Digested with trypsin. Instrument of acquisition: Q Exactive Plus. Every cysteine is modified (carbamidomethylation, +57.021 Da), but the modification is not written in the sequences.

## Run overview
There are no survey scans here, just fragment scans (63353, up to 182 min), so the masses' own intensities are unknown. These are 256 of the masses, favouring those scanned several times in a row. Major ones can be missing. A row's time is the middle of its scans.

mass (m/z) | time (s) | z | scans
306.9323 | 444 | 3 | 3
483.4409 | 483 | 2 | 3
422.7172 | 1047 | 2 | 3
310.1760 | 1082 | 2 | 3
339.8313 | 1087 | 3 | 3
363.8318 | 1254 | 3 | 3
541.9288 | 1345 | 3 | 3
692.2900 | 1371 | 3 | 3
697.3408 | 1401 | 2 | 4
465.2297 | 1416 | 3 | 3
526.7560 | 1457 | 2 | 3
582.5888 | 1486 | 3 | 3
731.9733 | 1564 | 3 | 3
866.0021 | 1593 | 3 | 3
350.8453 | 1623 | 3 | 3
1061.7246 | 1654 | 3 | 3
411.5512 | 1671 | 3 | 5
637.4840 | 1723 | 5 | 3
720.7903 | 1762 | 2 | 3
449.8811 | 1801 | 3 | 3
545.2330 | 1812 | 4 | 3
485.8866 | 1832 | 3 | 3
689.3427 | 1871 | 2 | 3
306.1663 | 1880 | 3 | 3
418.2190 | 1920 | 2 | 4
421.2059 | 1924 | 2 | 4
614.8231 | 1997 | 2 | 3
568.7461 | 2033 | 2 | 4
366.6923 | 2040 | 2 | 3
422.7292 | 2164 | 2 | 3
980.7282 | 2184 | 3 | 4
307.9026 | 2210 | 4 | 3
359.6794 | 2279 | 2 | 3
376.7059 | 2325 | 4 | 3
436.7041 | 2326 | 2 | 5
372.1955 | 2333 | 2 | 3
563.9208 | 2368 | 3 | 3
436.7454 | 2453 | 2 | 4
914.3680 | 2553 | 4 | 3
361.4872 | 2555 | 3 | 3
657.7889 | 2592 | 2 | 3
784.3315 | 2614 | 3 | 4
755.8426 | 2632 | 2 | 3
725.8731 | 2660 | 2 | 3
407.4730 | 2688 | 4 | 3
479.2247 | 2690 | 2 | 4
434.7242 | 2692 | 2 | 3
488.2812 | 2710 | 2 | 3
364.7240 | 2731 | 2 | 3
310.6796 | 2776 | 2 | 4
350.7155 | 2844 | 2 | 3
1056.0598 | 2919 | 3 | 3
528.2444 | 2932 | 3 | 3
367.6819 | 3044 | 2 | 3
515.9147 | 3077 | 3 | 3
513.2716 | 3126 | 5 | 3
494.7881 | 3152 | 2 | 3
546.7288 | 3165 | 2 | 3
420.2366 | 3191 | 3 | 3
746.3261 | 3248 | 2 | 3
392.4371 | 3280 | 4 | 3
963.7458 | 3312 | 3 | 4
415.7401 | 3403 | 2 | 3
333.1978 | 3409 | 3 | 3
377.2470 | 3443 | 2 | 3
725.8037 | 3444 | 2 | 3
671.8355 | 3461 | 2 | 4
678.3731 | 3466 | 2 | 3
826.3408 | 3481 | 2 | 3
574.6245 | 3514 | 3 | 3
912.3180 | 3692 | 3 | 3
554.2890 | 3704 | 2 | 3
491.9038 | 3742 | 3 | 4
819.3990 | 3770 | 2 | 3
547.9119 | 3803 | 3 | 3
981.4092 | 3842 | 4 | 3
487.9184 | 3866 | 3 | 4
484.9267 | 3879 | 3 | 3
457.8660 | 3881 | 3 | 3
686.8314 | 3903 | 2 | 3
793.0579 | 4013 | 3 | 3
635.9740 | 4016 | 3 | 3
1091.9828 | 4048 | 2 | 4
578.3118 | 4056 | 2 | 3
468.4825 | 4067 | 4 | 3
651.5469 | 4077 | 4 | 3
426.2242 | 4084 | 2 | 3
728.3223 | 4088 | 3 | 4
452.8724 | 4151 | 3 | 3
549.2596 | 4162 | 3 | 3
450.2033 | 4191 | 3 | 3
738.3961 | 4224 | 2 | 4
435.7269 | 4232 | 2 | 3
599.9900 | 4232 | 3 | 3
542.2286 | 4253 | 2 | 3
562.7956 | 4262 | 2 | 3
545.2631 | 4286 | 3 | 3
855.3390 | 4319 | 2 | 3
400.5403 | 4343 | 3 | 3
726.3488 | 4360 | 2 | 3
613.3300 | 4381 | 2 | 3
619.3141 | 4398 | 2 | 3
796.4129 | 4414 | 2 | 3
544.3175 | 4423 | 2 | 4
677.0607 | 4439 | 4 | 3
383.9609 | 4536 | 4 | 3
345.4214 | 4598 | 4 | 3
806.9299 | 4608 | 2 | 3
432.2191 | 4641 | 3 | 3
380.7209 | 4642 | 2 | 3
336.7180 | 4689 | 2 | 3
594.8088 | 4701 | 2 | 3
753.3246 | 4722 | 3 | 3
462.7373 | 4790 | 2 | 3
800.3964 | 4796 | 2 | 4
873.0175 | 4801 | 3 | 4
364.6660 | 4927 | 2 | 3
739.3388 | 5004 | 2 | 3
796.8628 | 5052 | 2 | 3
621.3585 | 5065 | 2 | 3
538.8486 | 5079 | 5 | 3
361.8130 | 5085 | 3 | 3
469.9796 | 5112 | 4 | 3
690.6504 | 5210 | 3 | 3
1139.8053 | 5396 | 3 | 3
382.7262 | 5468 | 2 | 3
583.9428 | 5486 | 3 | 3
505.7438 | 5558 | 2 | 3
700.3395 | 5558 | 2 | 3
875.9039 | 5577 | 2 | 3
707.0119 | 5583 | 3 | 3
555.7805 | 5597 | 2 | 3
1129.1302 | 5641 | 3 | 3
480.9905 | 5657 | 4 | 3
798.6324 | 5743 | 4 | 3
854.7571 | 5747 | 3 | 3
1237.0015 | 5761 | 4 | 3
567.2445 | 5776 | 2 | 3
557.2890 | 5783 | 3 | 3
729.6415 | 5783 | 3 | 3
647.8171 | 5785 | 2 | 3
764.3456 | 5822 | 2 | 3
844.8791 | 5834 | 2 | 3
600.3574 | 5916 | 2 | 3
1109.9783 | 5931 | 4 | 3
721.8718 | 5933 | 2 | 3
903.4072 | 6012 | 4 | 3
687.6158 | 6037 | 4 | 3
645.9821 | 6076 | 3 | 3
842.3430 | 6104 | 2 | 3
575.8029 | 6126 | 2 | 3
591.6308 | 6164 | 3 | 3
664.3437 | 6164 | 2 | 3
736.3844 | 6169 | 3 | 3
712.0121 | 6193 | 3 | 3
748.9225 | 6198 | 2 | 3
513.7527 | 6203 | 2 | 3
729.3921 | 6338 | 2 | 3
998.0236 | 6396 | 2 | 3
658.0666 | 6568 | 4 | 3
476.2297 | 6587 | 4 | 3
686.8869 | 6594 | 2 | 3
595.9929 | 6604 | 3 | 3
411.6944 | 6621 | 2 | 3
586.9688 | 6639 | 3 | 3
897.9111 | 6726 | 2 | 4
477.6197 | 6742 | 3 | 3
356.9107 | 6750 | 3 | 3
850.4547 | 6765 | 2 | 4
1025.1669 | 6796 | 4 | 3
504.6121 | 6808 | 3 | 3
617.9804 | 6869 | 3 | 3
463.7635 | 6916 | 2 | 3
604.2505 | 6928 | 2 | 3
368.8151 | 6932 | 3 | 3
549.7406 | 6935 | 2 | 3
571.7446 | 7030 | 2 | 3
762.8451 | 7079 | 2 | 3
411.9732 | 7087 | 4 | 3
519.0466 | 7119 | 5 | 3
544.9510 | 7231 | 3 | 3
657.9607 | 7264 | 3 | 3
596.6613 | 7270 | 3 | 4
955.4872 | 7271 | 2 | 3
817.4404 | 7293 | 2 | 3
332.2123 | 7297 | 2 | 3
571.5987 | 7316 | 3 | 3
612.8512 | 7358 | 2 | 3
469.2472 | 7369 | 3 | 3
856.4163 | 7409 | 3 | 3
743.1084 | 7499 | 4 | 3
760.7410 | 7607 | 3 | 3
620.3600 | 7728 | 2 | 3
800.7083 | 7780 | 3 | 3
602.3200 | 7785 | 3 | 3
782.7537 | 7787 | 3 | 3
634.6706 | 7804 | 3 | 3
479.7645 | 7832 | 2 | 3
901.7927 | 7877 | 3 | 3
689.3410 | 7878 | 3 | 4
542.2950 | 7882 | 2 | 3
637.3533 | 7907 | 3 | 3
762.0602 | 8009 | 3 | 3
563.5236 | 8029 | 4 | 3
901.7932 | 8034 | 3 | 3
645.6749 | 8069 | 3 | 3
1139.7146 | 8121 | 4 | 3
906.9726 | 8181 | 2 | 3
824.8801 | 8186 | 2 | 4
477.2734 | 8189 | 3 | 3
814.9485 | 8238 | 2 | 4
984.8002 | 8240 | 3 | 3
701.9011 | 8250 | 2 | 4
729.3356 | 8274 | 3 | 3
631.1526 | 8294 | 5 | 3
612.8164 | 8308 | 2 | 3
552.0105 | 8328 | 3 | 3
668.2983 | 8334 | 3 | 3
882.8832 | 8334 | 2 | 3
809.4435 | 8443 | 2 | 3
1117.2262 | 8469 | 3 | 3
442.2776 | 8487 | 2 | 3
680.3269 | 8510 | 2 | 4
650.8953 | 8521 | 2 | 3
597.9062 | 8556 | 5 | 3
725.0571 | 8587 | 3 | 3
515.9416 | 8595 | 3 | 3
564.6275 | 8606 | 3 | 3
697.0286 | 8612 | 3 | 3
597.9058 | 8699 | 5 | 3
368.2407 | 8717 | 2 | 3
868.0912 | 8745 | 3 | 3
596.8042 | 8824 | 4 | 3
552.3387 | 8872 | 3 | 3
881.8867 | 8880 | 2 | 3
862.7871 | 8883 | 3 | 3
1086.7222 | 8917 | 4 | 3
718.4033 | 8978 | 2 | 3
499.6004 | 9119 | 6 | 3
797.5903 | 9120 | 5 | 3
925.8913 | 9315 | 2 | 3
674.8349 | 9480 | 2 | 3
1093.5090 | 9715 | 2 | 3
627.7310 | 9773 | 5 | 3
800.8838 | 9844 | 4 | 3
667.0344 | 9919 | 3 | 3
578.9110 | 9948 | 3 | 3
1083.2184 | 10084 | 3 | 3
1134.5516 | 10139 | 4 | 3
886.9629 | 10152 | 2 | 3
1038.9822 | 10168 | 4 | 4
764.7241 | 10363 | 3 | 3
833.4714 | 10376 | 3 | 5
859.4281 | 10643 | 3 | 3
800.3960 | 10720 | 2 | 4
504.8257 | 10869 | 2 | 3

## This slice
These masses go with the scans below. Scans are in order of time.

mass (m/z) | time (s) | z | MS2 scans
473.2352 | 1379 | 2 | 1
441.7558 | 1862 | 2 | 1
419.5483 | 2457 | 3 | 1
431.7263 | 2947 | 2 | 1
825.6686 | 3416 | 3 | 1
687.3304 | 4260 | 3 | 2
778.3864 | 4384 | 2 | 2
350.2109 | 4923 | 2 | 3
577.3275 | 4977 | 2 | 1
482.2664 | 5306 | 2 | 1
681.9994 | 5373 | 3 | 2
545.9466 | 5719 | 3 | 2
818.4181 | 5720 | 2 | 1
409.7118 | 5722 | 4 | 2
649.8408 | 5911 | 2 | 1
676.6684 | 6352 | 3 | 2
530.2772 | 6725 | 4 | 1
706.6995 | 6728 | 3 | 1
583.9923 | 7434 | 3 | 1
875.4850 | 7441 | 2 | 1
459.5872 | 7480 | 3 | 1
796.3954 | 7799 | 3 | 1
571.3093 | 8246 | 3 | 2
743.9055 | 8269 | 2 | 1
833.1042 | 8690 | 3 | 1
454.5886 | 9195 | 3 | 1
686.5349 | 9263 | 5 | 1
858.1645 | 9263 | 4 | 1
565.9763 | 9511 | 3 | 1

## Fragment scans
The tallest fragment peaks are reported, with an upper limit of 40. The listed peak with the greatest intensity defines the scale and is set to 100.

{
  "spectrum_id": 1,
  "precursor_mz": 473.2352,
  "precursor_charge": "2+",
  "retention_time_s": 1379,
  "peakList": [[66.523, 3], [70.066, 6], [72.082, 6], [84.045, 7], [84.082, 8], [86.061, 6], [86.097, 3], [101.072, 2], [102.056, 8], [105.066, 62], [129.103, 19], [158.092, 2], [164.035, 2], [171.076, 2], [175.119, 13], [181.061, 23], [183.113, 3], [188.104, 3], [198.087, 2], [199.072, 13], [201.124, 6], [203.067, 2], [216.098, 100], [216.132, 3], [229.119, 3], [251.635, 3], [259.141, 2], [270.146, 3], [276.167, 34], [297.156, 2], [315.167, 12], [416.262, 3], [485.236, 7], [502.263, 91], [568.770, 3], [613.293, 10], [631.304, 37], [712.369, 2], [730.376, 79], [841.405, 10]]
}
Shortlist:
1. SQVEPETR (0.99)
Explained peaks: y1 = 175.12; y2 = 276.17; y4 = 502.26; y4 2+ = 251.64; y5 = 631.30; y6 = 730.38; b2 = 216.10; b3 = 315.17; y1-NH3 = 158.09; y2-NH3 = 259.14; y4-NH3 = 485.24; y5-H2O = 613.29; y6-H2O = 712.37; y7-NH3 = 841.41; b2-H2O = 198.09; b2-NH3 = 199.07; b3-H2O = 297.16; a2 = 188.10; internal-VE-CO = 201.12; internal-VE = 229.12; immonium P = 70.07; immonium V = 72.08; immonium E-H2O = 84.05; immonium Q = 101.07; immonium E = 102.06

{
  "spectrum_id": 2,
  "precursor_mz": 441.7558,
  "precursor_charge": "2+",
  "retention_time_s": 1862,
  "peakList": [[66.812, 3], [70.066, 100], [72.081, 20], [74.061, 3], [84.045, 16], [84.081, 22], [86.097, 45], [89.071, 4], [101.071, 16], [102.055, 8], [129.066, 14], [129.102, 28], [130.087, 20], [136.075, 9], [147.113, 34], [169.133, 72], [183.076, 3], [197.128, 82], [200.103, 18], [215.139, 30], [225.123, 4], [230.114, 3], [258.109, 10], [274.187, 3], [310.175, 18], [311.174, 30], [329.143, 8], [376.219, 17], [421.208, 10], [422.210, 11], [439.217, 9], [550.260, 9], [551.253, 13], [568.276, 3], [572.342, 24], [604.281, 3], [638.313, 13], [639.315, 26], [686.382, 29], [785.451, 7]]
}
Shortlist:
1. PVNPVTQK (0.98)
Explained peaks: y1 = 147.11; y3 = 376.22; y5 = 572.34; y6 = 686.38; y7 = 785.45; b2 = 197.13; b3 = 311.17; y1-H2O = 129.10; y1-NH3 = 130.09; a2 = 169.13; internal-TQ = 230.11; immonium P = 70.07; immonium V = 72.08; immonium T = 74.06; immonium Q-NH3 = 84.05; immonium K-NH3 = 84.08; immonium Q = 101.07

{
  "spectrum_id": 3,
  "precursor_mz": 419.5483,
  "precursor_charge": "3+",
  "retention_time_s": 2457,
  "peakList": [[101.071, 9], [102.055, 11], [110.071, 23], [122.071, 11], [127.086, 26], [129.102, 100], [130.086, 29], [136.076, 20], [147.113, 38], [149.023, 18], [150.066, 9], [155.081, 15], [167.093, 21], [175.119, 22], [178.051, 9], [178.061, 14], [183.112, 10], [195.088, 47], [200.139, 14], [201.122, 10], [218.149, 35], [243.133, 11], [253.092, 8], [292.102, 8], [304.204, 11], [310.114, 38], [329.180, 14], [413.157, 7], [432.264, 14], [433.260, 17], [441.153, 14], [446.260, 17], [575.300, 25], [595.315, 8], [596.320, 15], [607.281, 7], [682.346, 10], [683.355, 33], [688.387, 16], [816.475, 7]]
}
Shortlist:
1. GHDMKIEVEAK (0.99)
Explained peaks: y1 = 147.11; y2 = 218.15; y4 = 446.26; y5 = 575.30; y6 = 688.39; y7 = 816.48; b2 = 195.09; b3 = 310.11; b4 = 441.15; y1-H2O = 129.10; y1-NH3 = 130.09; y2-H2O = 200.14; y2-NH3 = 201.12; y3-H2O = 329.18; b3-H2O = 292.10; a2 = 167.09; a4 = 413.16; internal-IE = 243.13; internal-HD = 253.09; immonium E = 102.06; immonium H = 110.07

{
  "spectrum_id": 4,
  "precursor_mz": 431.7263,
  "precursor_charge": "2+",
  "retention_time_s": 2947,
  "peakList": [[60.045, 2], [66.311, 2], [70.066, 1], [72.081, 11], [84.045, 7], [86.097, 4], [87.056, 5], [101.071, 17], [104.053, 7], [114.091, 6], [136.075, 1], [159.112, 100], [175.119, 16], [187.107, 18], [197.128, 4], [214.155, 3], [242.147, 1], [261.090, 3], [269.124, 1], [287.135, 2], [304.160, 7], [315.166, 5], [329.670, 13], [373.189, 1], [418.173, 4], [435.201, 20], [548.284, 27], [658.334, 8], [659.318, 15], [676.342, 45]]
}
Shortlist:
1. SVQLMER (0.99)
Explained peaks: y1 = 175.12; y2 = 304.16; y3 = 435.20; y4 = 548.28; y5 = 676.34; b2 = 187.11; b3 = 315.17; y2-NH3 = 287.14; y3-NH3 = 418.17; y5-H2O = 658.33; y5-NH3 = 659.32; y5-H2O 2+ = 329.67; a1 = 60.05; a2 = 159.11; internal-ME = 261.09; internal-QLM = 373.19; immonium V = 72.08; immonium E-H2O = 84.05; immonium L/I = 86.10; immonium Q = 101.07; immonium M = 104.05

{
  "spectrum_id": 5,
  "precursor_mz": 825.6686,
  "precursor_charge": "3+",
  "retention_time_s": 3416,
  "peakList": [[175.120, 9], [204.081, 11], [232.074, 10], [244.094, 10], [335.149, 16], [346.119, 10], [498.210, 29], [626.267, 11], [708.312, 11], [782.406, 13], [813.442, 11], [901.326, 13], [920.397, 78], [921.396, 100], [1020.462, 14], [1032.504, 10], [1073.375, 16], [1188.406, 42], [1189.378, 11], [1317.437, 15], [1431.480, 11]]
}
Shortlist:
1. SKNEQLICANEN[Deamidated]GDCDQYCR (0.98)
Explained peaks: y1 = 175.12; y2 = 335.15; y3 = 498.21; y4 = 626.27; y6 = 901.33; y8 = 1073.38; y9 = 1188.41; y10 = 1317.44; y11 = 1431.48; b7 = 813.44; internal-CAN = 346.12

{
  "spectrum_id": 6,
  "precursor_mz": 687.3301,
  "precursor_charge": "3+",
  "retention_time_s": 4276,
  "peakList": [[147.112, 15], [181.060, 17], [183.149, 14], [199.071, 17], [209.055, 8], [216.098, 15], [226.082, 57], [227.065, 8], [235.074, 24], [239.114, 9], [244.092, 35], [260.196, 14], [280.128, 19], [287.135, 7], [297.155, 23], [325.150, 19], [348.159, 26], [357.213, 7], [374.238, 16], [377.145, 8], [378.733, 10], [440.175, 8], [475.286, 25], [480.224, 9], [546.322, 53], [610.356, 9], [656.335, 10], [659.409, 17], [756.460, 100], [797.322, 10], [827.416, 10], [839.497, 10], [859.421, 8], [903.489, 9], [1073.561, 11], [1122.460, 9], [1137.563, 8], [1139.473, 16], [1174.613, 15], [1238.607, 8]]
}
Shortlist:
1. ENVDNLHTSM[Oxidation]M[Oxidation]PLATNLK (0.99)
Explained peaks: y1 = 147.11; y2 = 260.20; y3 = 374.24; y4 = 475.29; y5 = 546.32; y6 = 659.41; y7 = 756.46; y7 2+ = 378.73; y8 = 903.49; y10 = 1137.56; y11 = 1238.61; y15 2+ = 859.42; b2 = 244.09; y3-NH3 = 357.21; y8-CH4SO = 839.50; y10-CH4SO = 1073.56; y11-CH4SO = 1174.61; y15-CH4SO 2+ = 827.42; b2-H2O = 226.08; b2-NH3 = 227.07; b3-H2O = 325.15; b4-H2O = 440.18; b10-H2O = 1139.47; a2 = 216.10; internal-SM[Oxidation] = 235.07; internal-HT = 239.11; internal-ATN = 287.14; internal-PLATNL = 610.36

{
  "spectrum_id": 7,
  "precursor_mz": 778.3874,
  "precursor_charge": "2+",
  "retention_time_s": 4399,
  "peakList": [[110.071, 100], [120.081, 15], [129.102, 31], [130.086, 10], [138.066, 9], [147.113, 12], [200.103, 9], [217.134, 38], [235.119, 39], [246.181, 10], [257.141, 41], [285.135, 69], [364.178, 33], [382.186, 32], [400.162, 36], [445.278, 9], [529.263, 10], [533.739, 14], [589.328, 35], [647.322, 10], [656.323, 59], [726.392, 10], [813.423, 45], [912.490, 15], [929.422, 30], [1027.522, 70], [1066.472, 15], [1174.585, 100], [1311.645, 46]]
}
Shortlist:
1. FPHFDVSHGSAQVK (0.99)
Explained peaks: y1 = 147.11; y2 = 246.18; y4 = 445.28; y6 = 589.33; y7 = 726.39; y8 = 813.42; y9 = 912.49; y10 = 1027.52; y11 = 1174.59; y12 = 1311.65; y12 2+ = 656.32; b3 = 382.19; b4 = 529.26; y1-H2O = 129.10; y1-NH3 = 130.09; y12-H2O 2+ = 647.32; b3-H2O = 364.18; a2 = 217.13; internal-AQ = 200.10; internal-PH = 235.12; internal-HF-CO = 257.14; internal-HF = 285.14; internal-HFD = 400.16; immonium H = 110.07; immonium F = 120.08

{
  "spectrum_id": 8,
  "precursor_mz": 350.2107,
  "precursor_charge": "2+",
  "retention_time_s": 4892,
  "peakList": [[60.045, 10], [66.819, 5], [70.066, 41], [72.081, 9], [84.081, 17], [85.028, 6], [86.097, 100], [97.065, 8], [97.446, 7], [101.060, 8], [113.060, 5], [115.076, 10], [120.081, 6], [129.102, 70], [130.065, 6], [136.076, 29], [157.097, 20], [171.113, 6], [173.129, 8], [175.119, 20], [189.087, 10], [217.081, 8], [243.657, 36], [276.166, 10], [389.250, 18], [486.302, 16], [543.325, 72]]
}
Shortlist: unknown

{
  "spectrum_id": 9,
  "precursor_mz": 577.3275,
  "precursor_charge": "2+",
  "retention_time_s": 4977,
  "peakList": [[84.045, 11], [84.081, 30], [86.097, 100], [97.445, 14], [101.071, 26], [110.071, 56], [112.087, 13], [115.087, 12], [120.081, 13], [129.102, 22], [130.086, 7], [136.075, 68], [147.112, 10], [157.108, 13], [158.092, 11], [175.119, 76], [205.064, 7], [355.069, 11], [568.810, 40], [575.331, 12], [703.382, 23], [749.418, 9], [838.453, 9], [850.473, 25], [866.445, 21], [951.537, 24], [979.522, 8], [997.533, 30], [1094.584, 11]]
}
Shortlist:
1. RFTGLQYLR (0.99)
Explained peaks: y1 = 175.12; y6 = 749.42; y7 = 850.47; y8 = 997.53; b5 = 575.33; b6 = 703.38; b7 = 866.45; b8 = 979.52; y1-H2O = 157.11; y1-NH3 = 158.09; a7 = 838.45; a8 = 951.54; precursor-NH3 2+ = 568.81; immonium Q-NH3 = 84.05; immonium L/I = 86.10; immonium Q = 101.07; immonium R-NH3 = 112.09; immonium F = 120.08; immonium Y = 136.08

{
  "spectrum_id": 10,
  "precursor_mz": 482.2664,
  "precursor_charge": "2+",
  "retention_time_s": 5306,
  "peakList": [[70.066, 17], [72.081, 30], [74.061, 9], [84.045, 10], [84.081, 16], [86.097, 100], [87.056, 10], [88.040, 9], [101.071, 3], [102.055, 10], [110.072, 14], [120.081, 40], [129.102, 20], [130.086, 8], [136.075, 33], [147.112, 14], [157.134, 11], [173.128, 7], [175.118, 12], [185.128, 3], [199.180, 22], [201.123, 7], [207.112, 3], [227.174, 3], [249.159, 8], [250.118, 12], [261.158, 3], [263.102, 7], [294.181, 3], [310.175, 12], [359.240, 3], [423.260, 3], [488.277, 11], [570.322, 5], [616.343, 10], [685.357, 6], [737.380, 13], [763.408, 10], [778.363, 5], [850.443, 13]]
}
Shortlist:
1. LSFQEALR (0.99)
Explained peaks: y1 = 175.12; y3 = 359.24; y4 = 488.28; y5 = 616.34; y6 = 763.41; y7 = 850.44; b2 = 201.12; a2 = 173.13; immonium E-H2O = 84.05; immonium L/I = 86.10; immonium Q = 101.07; immonium E = 102.06; immonium F = 120.08

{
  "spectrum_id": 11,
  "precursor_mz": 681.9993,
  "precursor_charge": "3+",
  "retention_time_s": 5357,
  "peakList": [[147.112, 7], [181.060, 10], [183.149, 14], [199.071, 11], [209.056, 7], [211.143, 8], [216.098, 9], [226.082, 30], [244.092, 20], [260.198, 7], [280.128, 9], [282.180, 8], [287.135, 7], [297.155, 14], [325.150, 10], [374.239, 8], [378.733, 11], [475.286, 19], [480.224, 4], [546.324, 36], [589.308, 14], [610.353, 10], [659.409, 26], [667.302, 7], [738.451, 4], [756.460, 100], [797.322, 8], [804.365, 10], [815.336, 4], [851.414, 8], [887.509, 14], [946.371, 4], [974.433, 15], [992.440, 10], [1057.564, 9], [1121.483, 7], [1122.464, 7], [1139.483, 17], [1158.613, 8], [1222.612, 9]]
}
Against scan 6, the neutral mass is about 15.99 Da lighter. Recurring here: scan 6's y1, y2, y3, y4, y5, y6, y7 and y7 2+. Shifted by that mass, divided by the ion's charge: scan 6's y8 to 887.51, y11 to 1222.61, y15 2+ to 851.41.
Shortlist:
1. ENVDNLHTSM[Oxidation]MPLATNLK (0.98)
Explained peaks: y1 = 147.11; y2 = 260.20; y3 = 374.24; y4 = 475.29; y5 = 546.32; y6 = 659.41; y7 = 756.46; y7 2+ = 378.73; y8 = 887.51; y11 = 1222.61; y15 2+ = 851.41; b2 = 244.09; y7-H2O = 738.45; y10-CH4SO = 1057.56; y11-CH4SO = 1158.61; b2-H2O = 226.08; b3-H2O = 325.15; b6-H2O = 667.30; b7-H2O = 804.37; b9-H2O = 992.44; b10-H2O = 1139.48; a2 = 216.10; internal-PL-CO = 183.15; internal-PL = 211.14; internal-PLA = 282.18; internal-ATN = 287.14; internal-PLATNL = 610.35

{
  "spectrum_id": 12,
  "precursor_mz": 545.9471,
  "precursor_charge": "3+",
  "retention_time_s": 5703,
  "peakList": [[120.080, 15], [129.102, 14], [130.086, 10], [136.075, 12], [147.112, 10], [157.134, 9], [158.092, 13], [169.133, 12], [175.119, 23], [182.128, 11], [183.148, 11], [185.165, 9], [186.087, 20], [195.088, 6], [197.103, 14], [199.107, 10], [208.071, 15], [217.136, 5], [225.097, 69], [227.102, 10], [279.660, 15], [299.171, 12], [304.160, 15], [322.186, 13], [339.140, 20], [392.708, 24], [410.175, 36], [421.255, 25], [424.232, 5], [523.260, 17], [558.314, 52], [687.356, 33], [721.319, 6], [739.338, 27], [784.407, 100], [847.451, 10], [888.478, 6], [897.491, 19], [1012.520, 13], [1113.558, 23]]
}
Shortlist:
1. SHNAITDLPEHVFR (0.99)
Explained peaks: y1 = 175.12; y2 = 322.19; y3 = 421.26; y4 = 558.31; y4 2+ = 279.66; y5 = 687.36; y6 = 784.41; y6 2+ = 392.71; y7 = 897.49; y8 = 1012.52; y9 = 1113.56; b2 = 225.10; b3 = 339.14; b4 = 410.18; b5 = 523.26; b7 = 739.34; y1-NH3 = 158.09; b7-H2O = 721.32; a2 = 197.10; internal-NA = 186.09; internal-PE-CO = 199.11; internal-PE = 227.10; internal-NAI = 299.17; immonium F = 120.08

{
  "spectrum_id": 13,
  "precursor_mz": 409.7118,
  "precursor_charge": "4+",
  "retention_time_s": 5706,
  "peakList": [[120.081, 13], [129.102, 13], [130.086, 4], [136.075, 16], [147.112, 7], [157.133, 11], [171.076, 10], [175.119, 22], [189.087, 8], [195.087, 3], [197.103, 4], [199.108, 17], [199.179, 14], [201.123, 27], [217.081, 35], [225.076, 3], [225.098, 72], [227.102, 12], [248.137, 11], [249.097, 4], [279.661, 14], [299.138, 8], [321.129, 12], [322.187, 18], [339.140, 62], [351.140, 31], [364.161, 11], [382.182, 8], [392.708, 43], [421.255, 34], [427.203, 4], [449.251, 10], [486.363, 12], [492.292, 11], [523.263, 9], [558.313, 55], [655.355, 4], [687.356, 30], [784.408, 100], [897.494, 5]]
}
The same neutral mass as scan 12, at another charge and at about the same time. The peaks in common include that scan's y2, y3, y4, y4 2+, y5, y6, y6 2+ and y7.
Shortlist:
1. SHNAITDLPEHVFR (0.99)
Explained peaks: y1 = 175.12; y2 = 322.19; y3 = 421.26; y4 = 558.31; y4 2+ = 279.66; y5 = 687.36; y6 = 784.41; y6 2+ = 392.71; y7 = 897.49; y7 2+ = 449.25; b2 = 225.10; b3 = 339.14; b5 = 523.26; b3-H2O = 321.13; a2 = 197.10; internal-TD-CO = 189.09; internal-PE-CO = 199.11; internal-TD = 217.08; internal-PE = 227.10; internal-PEH = 364.16; immonium F = 120.08

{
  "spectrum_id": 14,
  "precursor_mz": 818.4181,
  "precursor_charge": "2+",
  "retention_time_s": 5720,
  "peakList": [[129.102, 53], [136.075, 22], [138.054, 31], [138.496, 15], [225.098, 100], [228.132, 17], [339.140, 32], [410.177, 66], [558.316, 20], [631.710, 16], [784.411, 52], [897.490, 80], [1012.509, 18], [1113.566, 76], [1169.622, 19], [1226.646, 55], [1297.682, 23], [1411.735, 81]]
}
Same neutral mass as scan 12, at another charge and at about the same time. Shared peaks include that scan's b2, b3, b4, y4, y6, y7, y8 and y9.
Shortlist:
1. SHNAITDLPEHVFR (0.99)
Explained peaks: y4 = 558.32; y6 = 784.41; y7 = 897.49; y8 = 1012.51; y9 = 1113.57; y10 = 1226.65; y11 = 1297.68; y12 = 1411.74; b2 = 225.10; b3 = 339.14; b4 = 410.18

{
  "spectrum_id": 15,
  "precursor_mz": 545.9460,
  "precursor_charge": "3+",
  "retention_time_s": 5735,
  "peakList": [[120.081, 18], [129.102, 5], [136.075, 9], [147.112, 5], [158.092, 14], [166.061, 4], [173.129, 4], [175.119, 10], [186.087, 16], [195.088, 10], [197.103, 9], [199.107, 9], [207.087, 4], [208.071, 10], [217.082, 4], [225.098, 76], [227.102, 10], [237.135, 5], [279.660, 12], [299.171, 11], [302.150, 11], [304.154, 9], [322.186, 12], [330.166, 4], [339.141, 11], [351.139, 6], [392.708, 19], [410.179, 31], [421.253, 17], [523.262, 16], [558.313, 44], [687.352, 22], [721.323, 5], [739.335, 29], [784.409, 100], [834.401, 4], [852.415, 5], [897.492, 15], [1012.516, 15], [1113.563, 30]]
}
Same neutral mass as scan 13, in a different charge state and at about the same time. Recurring here: that scan's y2, y3, y4, y4 2+, y5, y6, y6 2+ and y7.
Shortlist:
1. SHNAITDLPEHVFR (0.99)
Explained peaks: y1 = 175.12; y2 = 322.19; y3 = 421.25; y4 = 558.31; y4 2+ = 279.66; y5 = 687.35; y6 = 784.41; y6 2+ = 392.71; y7 = 897.49; y8 = 1012.52; y9 = 1113.56; b2 = 225.10; b3 = 339.14; b4 = 410.18; b5 = 523.26; b7 = 739.34; b8 = 852.42; y1-NH3 = 158.09; b2-H2O = 207.09; b7-H2O = 721.32; b8-H2O = 834.40; a2 = 197.10; internal-NA = 186.09; internal-PE-CO = 199.11; internal-TD = 217.08; internal-PE = 227.10; internal-HV = 237.14; internal-NAI = 299.17; internal-ITD = 330.17; immonium F = 120.08

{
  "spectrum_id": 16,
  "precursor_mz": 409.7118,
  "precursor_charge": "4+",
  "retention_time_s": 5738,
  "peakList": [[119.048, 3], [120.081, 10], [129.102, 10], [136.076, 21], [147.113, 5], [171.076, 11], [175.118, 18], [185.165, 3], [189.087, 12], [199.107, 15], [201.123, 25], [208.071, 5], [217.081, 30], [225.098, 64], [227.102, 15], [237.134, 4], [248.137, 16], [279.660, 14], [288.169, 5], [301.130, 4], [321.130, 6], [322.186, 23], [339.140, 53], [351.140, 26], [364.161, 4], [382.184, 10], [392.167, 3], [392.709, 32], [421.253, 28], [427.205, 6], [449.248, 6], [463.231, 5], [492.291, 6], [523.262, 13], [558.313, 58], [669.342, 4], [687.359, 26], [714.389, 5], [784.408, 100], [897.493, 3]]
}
The same precursor as scan 13. The peaks in common include that scan's y3, y4, y4 2+, y5, y6, y6 2+, y7 and y7 2+.
Shortlist:
1. SHNAITDLPEHVFR (0.99)
Explained peaks: y1 = 175.12; y2 = 322.19; y3 = 421.25; y4 = 558.31; y4 2+ = 279.66; y5 = 687.36; y6 = 784.41; y6 2+ = 392.71; y7 = 897.49; y7 2+ = 449.25; b2 = 225.10; b3 = 339.14; b5 = 523.26; y5-H2O = 669.34; b3-H2O = 321.13; b4-H2O = 392.17; internal-TD-CO = 189.09; internal-PE-CO = 199.11; internal-TD = 217.08; internal-PE = 227.10; internal-HV = 237.13; internal-PEH = 364.16; internal-PEHV = 463.23; immonium F = 120.08

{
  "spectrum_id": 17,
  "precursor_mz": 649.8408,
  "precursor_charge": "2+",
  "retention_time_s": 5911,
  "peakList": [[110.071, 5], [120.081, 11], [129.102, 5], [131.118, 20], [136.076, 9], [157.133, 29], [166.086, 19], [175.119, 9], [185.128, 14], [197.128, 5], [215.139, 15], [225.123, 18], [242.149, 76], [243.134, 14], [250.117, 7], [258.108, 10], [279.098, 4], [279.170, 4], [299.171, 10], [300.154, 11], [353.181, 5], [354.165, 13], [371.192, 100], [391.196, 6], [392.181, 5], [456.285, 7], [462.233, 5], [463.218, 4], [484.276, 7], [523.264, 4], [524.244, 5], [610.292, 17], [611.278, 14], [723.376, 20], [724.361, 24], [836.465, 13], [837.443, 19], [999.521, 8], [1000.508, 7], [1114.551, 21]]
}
Shortlist:
1. AINYLISGYQ[Deamidated]R (0.50)
2. AIN[Deamidated]YLISGYQR (0.45)
Explained peaks for the leading candidate: y1 = 175.12; y4 = 524.24; y5 = 611.28; y6 = 724.36; y7 = 837.44; y8 = 1000.51; y9 = 1114.55; b2 = 185.13; b3 = 299.17; b4 = 462.23; a2 = 157.13; internal-INY = 391.20; immonium Y = 136.08

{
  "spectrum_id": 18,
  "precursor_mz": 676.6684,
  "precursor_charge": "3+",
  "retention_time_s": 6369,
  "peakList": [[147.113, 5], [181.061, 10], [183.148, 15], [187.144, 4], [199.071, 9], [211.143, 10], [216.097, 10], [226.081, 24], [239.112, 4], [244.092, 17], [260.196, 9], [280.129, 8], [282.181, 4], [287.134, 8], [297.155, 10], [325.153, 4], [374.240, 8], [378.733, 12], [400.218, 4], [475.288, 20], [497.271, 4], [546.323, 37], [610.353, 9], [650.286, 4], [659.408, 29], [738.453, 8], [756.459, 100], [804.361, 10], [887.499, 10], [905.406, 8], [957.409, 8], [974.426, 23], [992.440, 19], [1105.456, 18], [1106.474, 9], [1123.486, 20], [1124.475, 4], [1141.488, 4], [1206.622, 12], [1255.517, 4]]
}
Compared with scan 11, the neutral mass is about 15.99 Da lighter. The peaks in common include that scan's y2, y3, y4, y5, y6, y7, y7 2+ and y8. Moved by the same mass: that scan's y11 to 1206.62.
Shortlist:
1. ENVDNLHTSMMPLATNLK (0.99)
Explained peaks: y1 = 147.11; y2 = 260.20; y3 = 374.24; y4 = 475.29; y5 = 546.32; y6 = 659.41; y7 = 756.46; y7 2+ = 378.73; y8 = 887.50; y11 = 1206.62; b2 = 244.09; b10 = 1141.49; y7-H2O = 738.45; b2-H2O = 226.08; b3-H2O = 325.15; b7-H2O = 804.36; b8-H2O = 905.41; b9-H2O = 992.44; b10-H2O = 1123.49; b10-NH3 = 1124.48; a2 = 216.10; internal-PL-CO = 183.15; internal-PL = 211.14; internal-HT = 239.11; internal-PLA = 282.18; internal-ATN = 287.13; internal-LATN = 400.22; internal-PLATN = 497.27; internal-PLATNL = 610.35

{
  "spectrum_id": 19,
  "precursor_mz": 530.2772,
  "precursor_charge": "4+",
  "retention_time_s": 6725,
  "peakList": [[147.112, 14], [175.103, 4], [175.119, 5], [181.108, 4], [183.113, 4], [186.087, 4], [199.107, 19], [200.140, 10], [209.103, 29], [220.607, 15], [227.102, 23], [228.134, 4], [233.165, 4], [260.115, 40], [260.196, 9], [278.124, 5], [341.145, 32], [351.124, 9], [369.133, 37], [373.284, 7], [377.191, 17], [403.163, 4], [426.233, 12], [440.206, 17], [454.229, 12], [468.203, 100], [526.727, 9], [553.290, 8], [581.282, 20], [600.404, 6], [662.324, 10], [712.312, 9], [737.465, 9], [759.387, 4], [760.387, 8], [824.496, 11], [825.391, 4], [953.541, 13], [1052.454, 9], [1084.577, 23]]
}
Shortlist:
1. HACVIPENIMESHNIILK (0.99)
Explained peaks: y1 = 147.11; y2 = 260.20; y3 = 373.28; y5 = 600.40; y6 = 737.47; y7 = 824.50; y8 = 953.54; y9 = 1084.58; b2 = 209.10; b3 = 369.13; b4 = 468.20; b5 = 581.28; b3-H2O = 351.12; a2 = 181.11; a4 = 440.21; a5 = 553.29; internal-PE-CO = 199.11; internal-NI-CO = 200.14; internal-PE = 227.10; internal-NI = 228.13; internal-PEN = 341.15; internal-IPEN = 454.23

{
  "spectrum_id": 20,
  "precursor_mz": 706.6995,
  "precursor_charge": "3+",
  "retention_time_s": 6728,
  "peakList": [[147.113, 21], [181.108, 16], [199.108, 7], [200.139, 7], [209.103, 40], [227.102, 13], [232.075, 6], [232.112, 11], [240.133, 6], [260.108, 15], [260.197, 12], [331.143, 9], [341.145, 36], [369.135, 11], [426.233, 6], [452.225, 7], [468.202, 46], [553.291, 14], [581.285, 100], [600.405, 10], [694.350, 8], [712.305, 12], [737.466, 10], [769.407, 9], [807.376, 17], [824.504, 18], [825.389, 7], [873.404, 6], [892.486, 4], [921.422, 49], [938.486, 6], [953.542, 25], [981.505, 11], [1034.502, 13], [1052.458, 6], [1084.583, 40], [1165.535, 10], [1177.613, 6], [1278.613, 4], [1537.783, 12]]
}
The same neutral mass as scan 19, at another charge and at about the same time. The peaks in common include that scan's b5, y1, y2, y5, y6, y7, y8 and y9.
Shortlist:
1. HACVIPENIMESHNIILK (0.99)
Explained peaks: y1 = 147.11; y2 = 260.20; y5 = 600.41; y6 = 737.47; y7 = 824.50; y8 = 953.54; y9 = 1084.58; y13 = 1537.78; y13 2+ = 769.41; b2 = 209.10; b3 = 369.14; b4 = 468.20; b5 = 581.29; b7 = 807.38; b8 = 921.42; b9 = 1034.50; b10 = 1165.54; b15 2+ = 873.40; a2 = 181.11; a3 = 341.15; a5 = 553.29; internal-PE-CO = 199.11; internal-PE = 227.10; internal-AC = 232.08; internal-CV-CO = 232.11; internal-CV = 260.11; internal-ACV = 331.14; internal-SHNI = 452.23

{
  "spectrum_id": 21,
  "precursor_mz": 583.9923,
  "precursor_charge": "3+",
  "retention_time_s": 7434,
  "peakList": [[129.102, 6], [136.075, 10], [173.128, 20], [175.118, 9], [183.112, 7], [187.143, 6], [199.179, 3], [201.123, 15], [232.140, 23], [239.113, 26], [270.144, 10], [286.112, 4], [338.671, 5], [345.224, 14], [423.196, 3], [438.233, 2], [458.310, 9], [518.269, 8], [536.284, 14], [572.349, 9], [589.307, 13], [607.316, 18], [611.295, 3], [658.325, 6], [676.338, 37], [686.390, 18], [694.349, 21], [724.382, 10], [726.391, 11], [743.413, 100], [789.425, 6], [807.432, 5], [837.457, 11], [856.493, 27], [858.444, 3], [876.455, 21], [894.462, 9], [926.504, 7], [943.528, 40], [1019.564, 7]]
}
Shortlist:
1. HTPSLASLSLGNNLLGR (0.99)
Explained peaks: y1 = 175.12; y2 = 232.14; y3 = 345.22; y4 = 458.31; y5 = 572.35; y6 = 686.39; y7 = 743.41; y8 = 856.49; y9 = 943.53; b2 = 239.11; b4 = 423.20; b5 = 536.28; b6 = 607.32; b7 = 694.35; b8 = 807.43; b9 = 894.46; y7-NH3 = 726.39; y9-NH3 = 926.50; b5-H2O = 518.27; b6-H2O = 589.31; b7-H2O = 676.34; b7-H2O 2+ = 338.67; b8-H2O = 789.43; b9-H2O = 876.46; internal-SL-CO = 173.13; internal-SL-H2O = 183.11; internal-SL = 201.12; internal-GNN = 286.11

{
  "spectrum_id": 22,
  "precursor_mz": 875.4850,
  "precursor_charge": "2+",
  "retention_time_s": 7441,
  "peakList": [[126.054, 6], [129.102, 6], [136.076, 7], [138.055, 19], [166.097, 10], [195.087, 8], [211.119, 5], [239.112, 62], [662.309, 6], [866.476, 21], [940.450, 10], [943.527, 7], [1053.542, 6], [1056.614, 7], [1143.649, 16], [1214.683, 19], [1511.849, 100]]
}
Shortlist:
1. HTPSLASLSLGNNLLGR (0.90)
Explained peaks: y9 = 943.53; y10 = 1056.61; y11 = 1143.65; y12 = 1214.68; y15 = 1511.85; b2 = 239.11; a2 = 211.12; precursor-H2O 2+ = 866.48

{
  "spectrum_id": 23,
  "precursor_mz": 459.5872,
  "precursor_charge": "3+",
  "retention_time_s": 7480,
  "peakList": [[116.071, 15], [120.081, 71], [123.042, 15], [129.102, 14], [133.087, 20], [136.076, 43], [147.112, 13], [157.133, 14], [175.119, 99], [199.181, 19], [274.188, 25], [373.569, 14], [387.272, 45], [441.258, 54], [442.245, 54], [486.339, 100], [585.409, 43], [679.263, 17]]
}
Shortlist:
1. STM[Oxidation]VEDLVVLVR (0.99)
Explained peaks: y1 = 175.12; y2 = 274.19; y3 = 387.27; y4 = 486.34; y5 = 585.41; b6 = 679.26

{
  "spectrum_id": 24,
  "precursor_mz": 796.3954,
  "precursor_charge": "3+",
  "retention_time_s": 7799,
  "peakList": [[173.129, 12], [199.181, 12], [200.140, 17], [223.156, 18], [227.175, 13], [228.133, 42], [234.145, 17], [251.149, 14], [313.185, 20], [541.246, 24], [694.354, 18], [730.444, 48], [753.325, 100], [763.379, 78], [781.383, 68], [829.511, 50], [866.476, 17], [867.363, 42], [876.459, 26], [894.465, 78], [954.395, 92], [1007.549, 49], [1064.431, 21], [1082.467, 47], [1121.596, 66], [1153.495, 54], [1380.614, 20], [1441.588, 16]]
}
Shortlist:
1. HISNLESIINLAQSNPDCAYK (0.99)
Explained peaks: y4 = 541.25; y6 = 753.33; y7 = 867.36; y8 = 954.40; y9 = 1082.47; y10 = 1153.50; y12 = 1380.61; b2 = 251.15; b6 = 694.35; b7 = 781.38; b8 = 894.47; b9 = 1007.55; b10 = 1121.60; y9-H2O = 1064.43; b7-H2O = 763.38; b8-H2O = 876.46; a2 = 223.16; a8 = 866.48; internal-II-CO = 199.18; internal-NL-CO = 200.14; internal-II = 227.18; internal-NL = 228.13; internal-LAQ = 313.19

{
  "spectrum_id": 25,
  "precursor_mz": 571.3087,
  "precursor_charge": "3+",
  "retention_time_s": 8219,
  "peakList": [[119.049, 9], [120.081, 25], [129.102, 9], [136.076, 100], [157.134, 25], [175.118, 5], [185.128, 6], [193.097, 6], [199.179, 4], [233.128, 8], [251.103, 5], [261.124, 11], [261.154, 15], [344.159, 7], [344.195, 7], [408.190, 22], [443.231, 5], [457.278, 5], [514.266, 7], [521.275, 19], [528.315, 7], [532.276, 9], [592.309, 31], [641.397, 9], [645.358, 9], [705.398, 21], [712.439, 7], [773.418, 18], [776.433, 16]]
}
Shortlist:
1. PYTVAIAGYALALM[Oxidation]NK (0.99)
Explained peaks: y2 = 261.15; y3 = 408.19; y4 = 521.28; y5 = 592.31; y6 = 705.40; y7 = 776.43; b2 = 261.12; b5 = 532.28; b6 = 645.36; b8 = 773.42; y1-H2O = 129.10; y3-CH4SO = 344.20; y4-CH4SO = 457.28; y5-CH4SO = 528.32; y6-CH4SO = 641.40; y7-CH4SO = 712.44; b3-H2O = 344.16; b4-H2O = 443.23; b5-H2O = 514.27; a2 = 233.13; internal-AI-CO = 157.13; internal-AI = 185.13; immonium Y = 136.08

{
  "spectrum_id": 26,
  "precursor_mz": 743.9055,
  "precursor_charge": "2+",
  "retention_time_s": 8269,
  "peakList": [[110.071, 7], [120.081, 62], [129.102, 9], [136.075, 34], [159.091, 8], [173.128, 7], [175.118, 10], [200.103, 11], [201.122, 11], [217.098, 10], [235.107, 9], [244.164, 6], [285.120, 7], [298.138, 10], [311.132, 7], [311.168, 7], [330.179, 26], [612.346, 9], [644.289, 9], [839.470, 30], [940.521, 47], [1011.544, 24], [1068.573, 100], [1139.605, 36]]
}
Shortlist:
1. FSLAGATNLN[Ammonia-loss]GGLLR (0.60)
2. FSLAGATN[Ammonia-loss]LNGGLLR (0.10)
3. none of these (0.30)
Explained peaks for the leading candidate: y1 = 175.12; y6 = 612.35; y8 = 839.47; y9 = 940.52; y10 = 1011.54; y11 = 1068.57; y12 = 1139.61; b2 = 235.11; b2-H2O = 217.10; b3-H2O = 330.18; internal-SL-CO = 173.13; internal-AGA = 200.10; internal-SL = 201.12; immonium F = 120.08

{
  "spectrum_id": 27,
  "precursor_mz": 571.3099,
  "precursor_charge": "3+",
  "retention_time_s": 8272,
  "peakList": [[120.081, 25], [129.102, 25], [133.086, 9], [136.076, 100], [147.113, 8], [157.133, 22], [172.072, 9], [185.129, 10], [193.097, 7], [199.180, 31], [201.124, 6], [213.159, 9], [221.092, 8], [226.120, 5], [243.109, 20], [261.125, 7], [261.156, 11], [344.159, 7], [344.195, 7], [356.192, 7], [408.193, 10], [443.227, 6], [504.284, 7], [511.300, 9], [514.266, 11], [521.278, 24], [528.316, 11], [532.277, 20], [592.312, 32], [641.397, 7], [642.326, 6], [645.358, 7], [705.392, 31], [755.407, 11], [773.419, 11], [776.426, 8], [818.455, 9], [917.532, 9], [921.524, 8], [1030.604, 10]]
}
The same precursor as scan 25. The peaks in common include scan 25's b6, b8, y2, y3, y4, y5, y6 and y7.
Shortlist:
1. PYTVAIAGYALALM[Oxidation]NK (0.99)
Explained peaks: y1 = 147.11; y2 = 261.16; y3 = 408.19; y4 = 521.28; y5 = 592.31; y6 = 705.39; y7 = 776.43; b2 = 261.13; b5 = 532.28; b6 = 645.36; b8 = 773.42; y1-H2O = 129.10; y3-CH4SO = 344.20; y5-CH4SO = 528.32; y6-CH4SO = 641.40; b2-H2O = 243.11; b3-H2O = 344.16; b4-H2O = 443.23; b5-H2O = 514.27; b8-H2O = 755.41; a5 = 504.28; internal-AI-CO = 157.13; internal-AI = 185.13; internal-GY-CO = 193.10; internal-TV = 201.12; internal-GY = 221.09; immonium Y = 136.08

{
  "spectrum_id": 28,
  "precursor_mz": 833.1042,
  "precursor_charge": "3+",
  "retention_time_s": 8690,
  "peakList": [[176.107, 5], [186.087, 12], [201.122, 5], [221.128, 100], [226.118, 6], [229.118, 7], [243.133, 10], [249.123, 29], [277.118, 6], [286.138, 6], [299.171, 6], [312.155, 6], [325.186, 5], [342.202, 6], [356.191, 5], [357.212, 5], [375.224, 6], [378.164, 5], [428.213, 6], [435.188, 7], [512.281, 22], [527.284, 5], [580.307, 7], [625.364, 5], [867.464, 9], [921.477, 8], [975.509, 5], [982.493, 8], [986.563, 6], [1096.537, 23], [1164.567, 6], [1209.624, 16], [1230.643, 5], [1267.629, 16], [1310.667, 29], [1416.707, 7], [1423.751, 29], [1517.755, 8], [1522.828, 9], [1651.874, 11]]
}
Shortlist:
1. TFEGLGQLEVLTLNDNQIHEVK (0.99)
Explained peaks: y3 = 375.22; y4 = 512.28; y5 = 625.36; y7 = 867.46; y8 = 982.49; y9 = 1096.54; y10 = 1209.62; y11 = 1310.67; y12 = 1423.75; y13 = 1522.83; y14 = 1651.87; y17 2+ = 975.51; b2 = 249.12; b3 = 378.16; b4 = 435.19; y3-H2O = 357.21; a2 = 221.13; internal-GQ = 186.09; internal-EV-CO = 201.12; internal-EV = 229.12; internal-LE = 243.13; internal-FE = 277.12; internal-LGQ = 299.17; internal-LEV = 342.20; internal-NQI = 356.19; internal-GQLE = 428.21

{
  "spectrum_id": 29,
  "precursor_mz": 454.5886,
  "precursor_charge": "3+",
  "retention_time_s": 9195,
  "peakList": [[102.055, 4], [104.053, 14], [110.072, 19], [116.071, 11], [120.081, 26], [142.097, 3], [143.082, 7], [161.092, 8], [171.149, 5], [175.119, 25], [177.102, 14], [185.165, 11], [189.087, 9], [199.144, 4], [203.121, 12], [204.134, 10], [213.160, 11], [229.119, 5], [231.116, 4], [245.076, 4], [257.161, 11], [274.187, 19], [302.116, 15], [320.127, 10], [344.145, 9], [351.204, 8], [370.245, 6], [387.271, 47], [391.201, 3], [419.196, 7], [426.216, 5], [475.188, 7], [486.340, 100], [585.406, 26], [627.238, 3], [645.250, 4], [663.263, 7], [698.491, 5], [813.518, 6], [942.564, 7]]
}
Shortlist:
1. STMVEDLVVLVR via the M+1 peak (0.99)
Explained peaks: y1 = 175.12; y2 = 274.19; y3 = 387.27; y4 = 486.34; y5 = 585.41; y6 = 698.49; y7 = 813.52; y8 = 942.56; b2 = 189.09; b3 = 320.13; b4 = 419.20; b6 = 663.26; y2-NH3 = 257.16; y3-NH3 = 370.25; b3-H2O = 302.12; b6-H2O = 645.25; a2 = 161.09; a4 = 391.20; internal-VV-CO = 171.15; internal-LV-CO = 185.17; internal-VV = 199.14; internal-MV-CO = 203.12; internal-LV = 213.16; internal-VE = 229.12; internal-MV = 231.12; internal-ED = 245.08; internal-VED = 344.15; internal-MVED = 475.19; immonium E = 102.06; immonium M = 104.05

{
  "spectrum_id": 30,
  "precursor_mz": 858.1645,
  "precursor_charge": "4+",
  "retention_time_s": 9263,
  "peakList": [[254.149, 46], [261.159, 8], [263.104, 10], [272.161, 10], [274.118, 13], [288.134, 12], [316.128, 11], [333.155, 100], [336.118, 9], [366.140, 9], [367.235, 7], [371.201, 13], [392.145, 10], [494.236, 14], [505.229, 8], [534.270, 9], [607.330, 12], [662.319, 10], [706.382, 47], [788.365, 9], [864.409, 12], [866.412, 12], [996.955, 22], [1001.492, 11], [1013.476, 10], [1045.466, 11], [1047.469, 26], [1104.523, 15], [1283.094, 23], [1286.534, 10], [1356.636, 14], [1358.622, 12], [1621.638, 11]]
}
Shortlist:
1. NAFLGTIFDEILNEQNHNEQVHTTQYHSK via the M+2 peak (0.90)
Explained peaks: y3 = 371.20; y4 = 534.27; y5 = 662.32; y7 = 864.41; y8 = 1001.49; y17 2+ = 1047.47; b3 = 333.16; b3-NH3 = 316.13; internal-LGT-H2O = 254.15; internal-LGT = 272.16; internal-FDE = 392.15; internal-EQVH = 494.24; internal-IFDE = 505.23

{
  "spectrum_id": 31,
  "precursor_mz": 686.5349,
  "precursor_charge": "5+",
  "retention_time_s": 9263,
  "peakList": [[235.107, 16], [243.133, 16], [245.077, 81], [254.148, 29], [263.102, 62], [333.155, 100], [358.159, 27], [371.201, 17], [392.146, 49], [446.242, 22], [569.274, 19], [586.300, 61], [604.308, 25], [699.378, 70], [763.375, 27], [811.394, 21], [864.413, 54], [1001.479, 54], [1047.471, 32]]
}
Shortlist:
1. NAFLGTIFDEILNEQNHNEQVHTTQYHSK via the M+1 peak (0.90)
Explained peaks: y3 = 371.20; y6 = 763.38; y7 = 864.41; y8 = 1001.48; y17 2+ = 1047.47; b3 = 333.16; b4 = 446.24; b6 = 604.31; b6-H2O = 586.30; b7-H2O = 699.38; internal-FD-CO = 235.11; internal-EI = 243.13; internal-DE = 245.08; internal-FD = 263.10; internal-DEI = 358.16; internal-FDE = 392.15

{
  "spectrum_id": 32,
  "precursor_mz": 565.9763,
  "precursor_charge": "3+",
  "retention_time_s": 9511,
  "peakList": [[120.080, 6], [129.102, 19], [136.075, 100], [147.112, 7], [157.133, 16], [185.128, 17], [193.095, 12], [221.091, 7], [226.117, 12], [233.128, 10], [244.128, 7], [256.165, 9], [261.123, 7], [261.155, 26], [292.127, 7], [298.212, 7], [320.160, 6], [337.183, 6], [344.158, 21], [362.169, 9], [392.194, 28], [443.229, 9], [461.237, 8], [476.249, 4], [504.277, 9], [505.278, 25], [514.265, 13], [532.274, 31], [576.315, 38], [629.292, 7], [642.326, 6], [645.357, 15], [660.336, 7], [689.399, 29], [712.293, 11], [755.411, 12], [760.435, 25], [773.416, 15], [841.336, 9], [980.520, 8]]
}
Against scan 25, the neutral mass is about 16.00 Da lighter. The peaks in common include that scan's b2, b5, b6, b8 and y2. Shifted by that mass: that scan's y3 to 392.19, y4 to 505.28, y5 to 576.32, y6 to 689.40, y7 to 760.44.
Shortlist:
1. PYTVAIAGYALALMNK (0.99)
Explained peaks: y1 = 147.11; y2 = 261.16; y3 = 392.19; y4 = 505.28; y5 = 576.32; y6 = 689.40; y7 = 760.44; y9 = 980.52; b2 = 261.12; b3 = 362.17; b4 = 461.24; b5 = 532.27; b6 = 645.36; b8 = 773.42; y1-H2O = 129.10; y2-NH3 = 244.13; b3-H2O = 344.16; b4-H2O = 443.23; b5-H2O = 514.27; b8-H2O = 755.41; a2 = 233.13; a5 = 504.28; internal-AI-CO = 157.13; internal-AI = 185.13; internal-GY-CO = 193.10; internal-GY = 221.09; internal-AIA = 256.17; internal-AGY = 292.13; internal-LAL = 298.21; immonium Y = 136.08

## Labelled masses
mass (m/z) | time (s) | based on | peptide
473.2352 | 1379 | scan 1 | SQVEPETR
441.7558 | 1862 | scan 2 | PVNPVTQK
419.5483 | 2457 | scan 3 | GHDMKIEVEAK
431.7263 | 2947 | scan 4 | SVQLMER
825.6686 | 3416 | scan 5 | SKNEQLICANEN[Deamidated]GDCDQYCR
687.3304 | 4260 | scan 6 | ENVDNLHTSM[Oxidation]M[Oxidation]PLATNLK
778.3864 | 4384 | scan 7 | FPHFDVSHGSAQVK
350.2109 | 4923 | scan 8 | unlabelled
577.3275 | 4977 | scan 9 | RFTGLQYLR
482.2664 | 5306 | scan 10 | LSFQEALR
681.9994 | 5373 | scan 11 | ENVDNLHTSM[Oxidation]MPLATNLK
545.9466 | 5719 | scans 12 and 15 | SHNAITDLPEHVFR
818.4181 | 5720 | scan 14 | SHNAITDLPEHVFR
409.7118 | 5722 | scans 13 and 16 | SHNAITDLPEHVFR
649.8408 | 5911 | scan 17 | AINYLISGYQ[Deamidated]R (site uncertain)
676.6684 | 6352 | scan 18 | ENVDNLHTSMMPLATNLK
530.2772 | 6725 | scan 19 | HACVIPENIMESHNIILK
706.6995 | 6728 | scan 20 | HACVIPENIMESHNIILK
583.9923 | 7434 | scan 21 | HTPSLASLSLGNNLLGR
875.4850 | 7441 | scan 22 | HTPSLASLSLGNNLLGR
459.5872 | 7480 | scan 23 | STM[Oxidation]VEDLVVLVR
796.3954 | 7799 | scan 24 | HISNLESIINLAQSNPDCAYK
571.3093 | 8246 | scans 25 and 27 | PYTVAIAGYALALM[Oxidation]NK
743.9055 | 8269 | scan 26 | FSLAGATNLN[Ammonia-loss]GGLLR (uncertain)
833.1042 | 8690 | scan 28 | TFEGLGQLEVLTLNDNQIHEVK
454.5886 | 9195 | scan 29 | STMVEDLVVLVR via the M+1 peak
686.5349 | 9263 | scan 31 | NAFLGTIFDEILNEQNHNEQVHTTQYHSK via the M+1 peak
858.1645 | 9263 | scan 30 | NAFLGTIFDEILNEQNHNEQVHTTQYHSK via the M+2 peak
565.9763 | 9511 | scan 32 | PYTVAIAGYALALMNK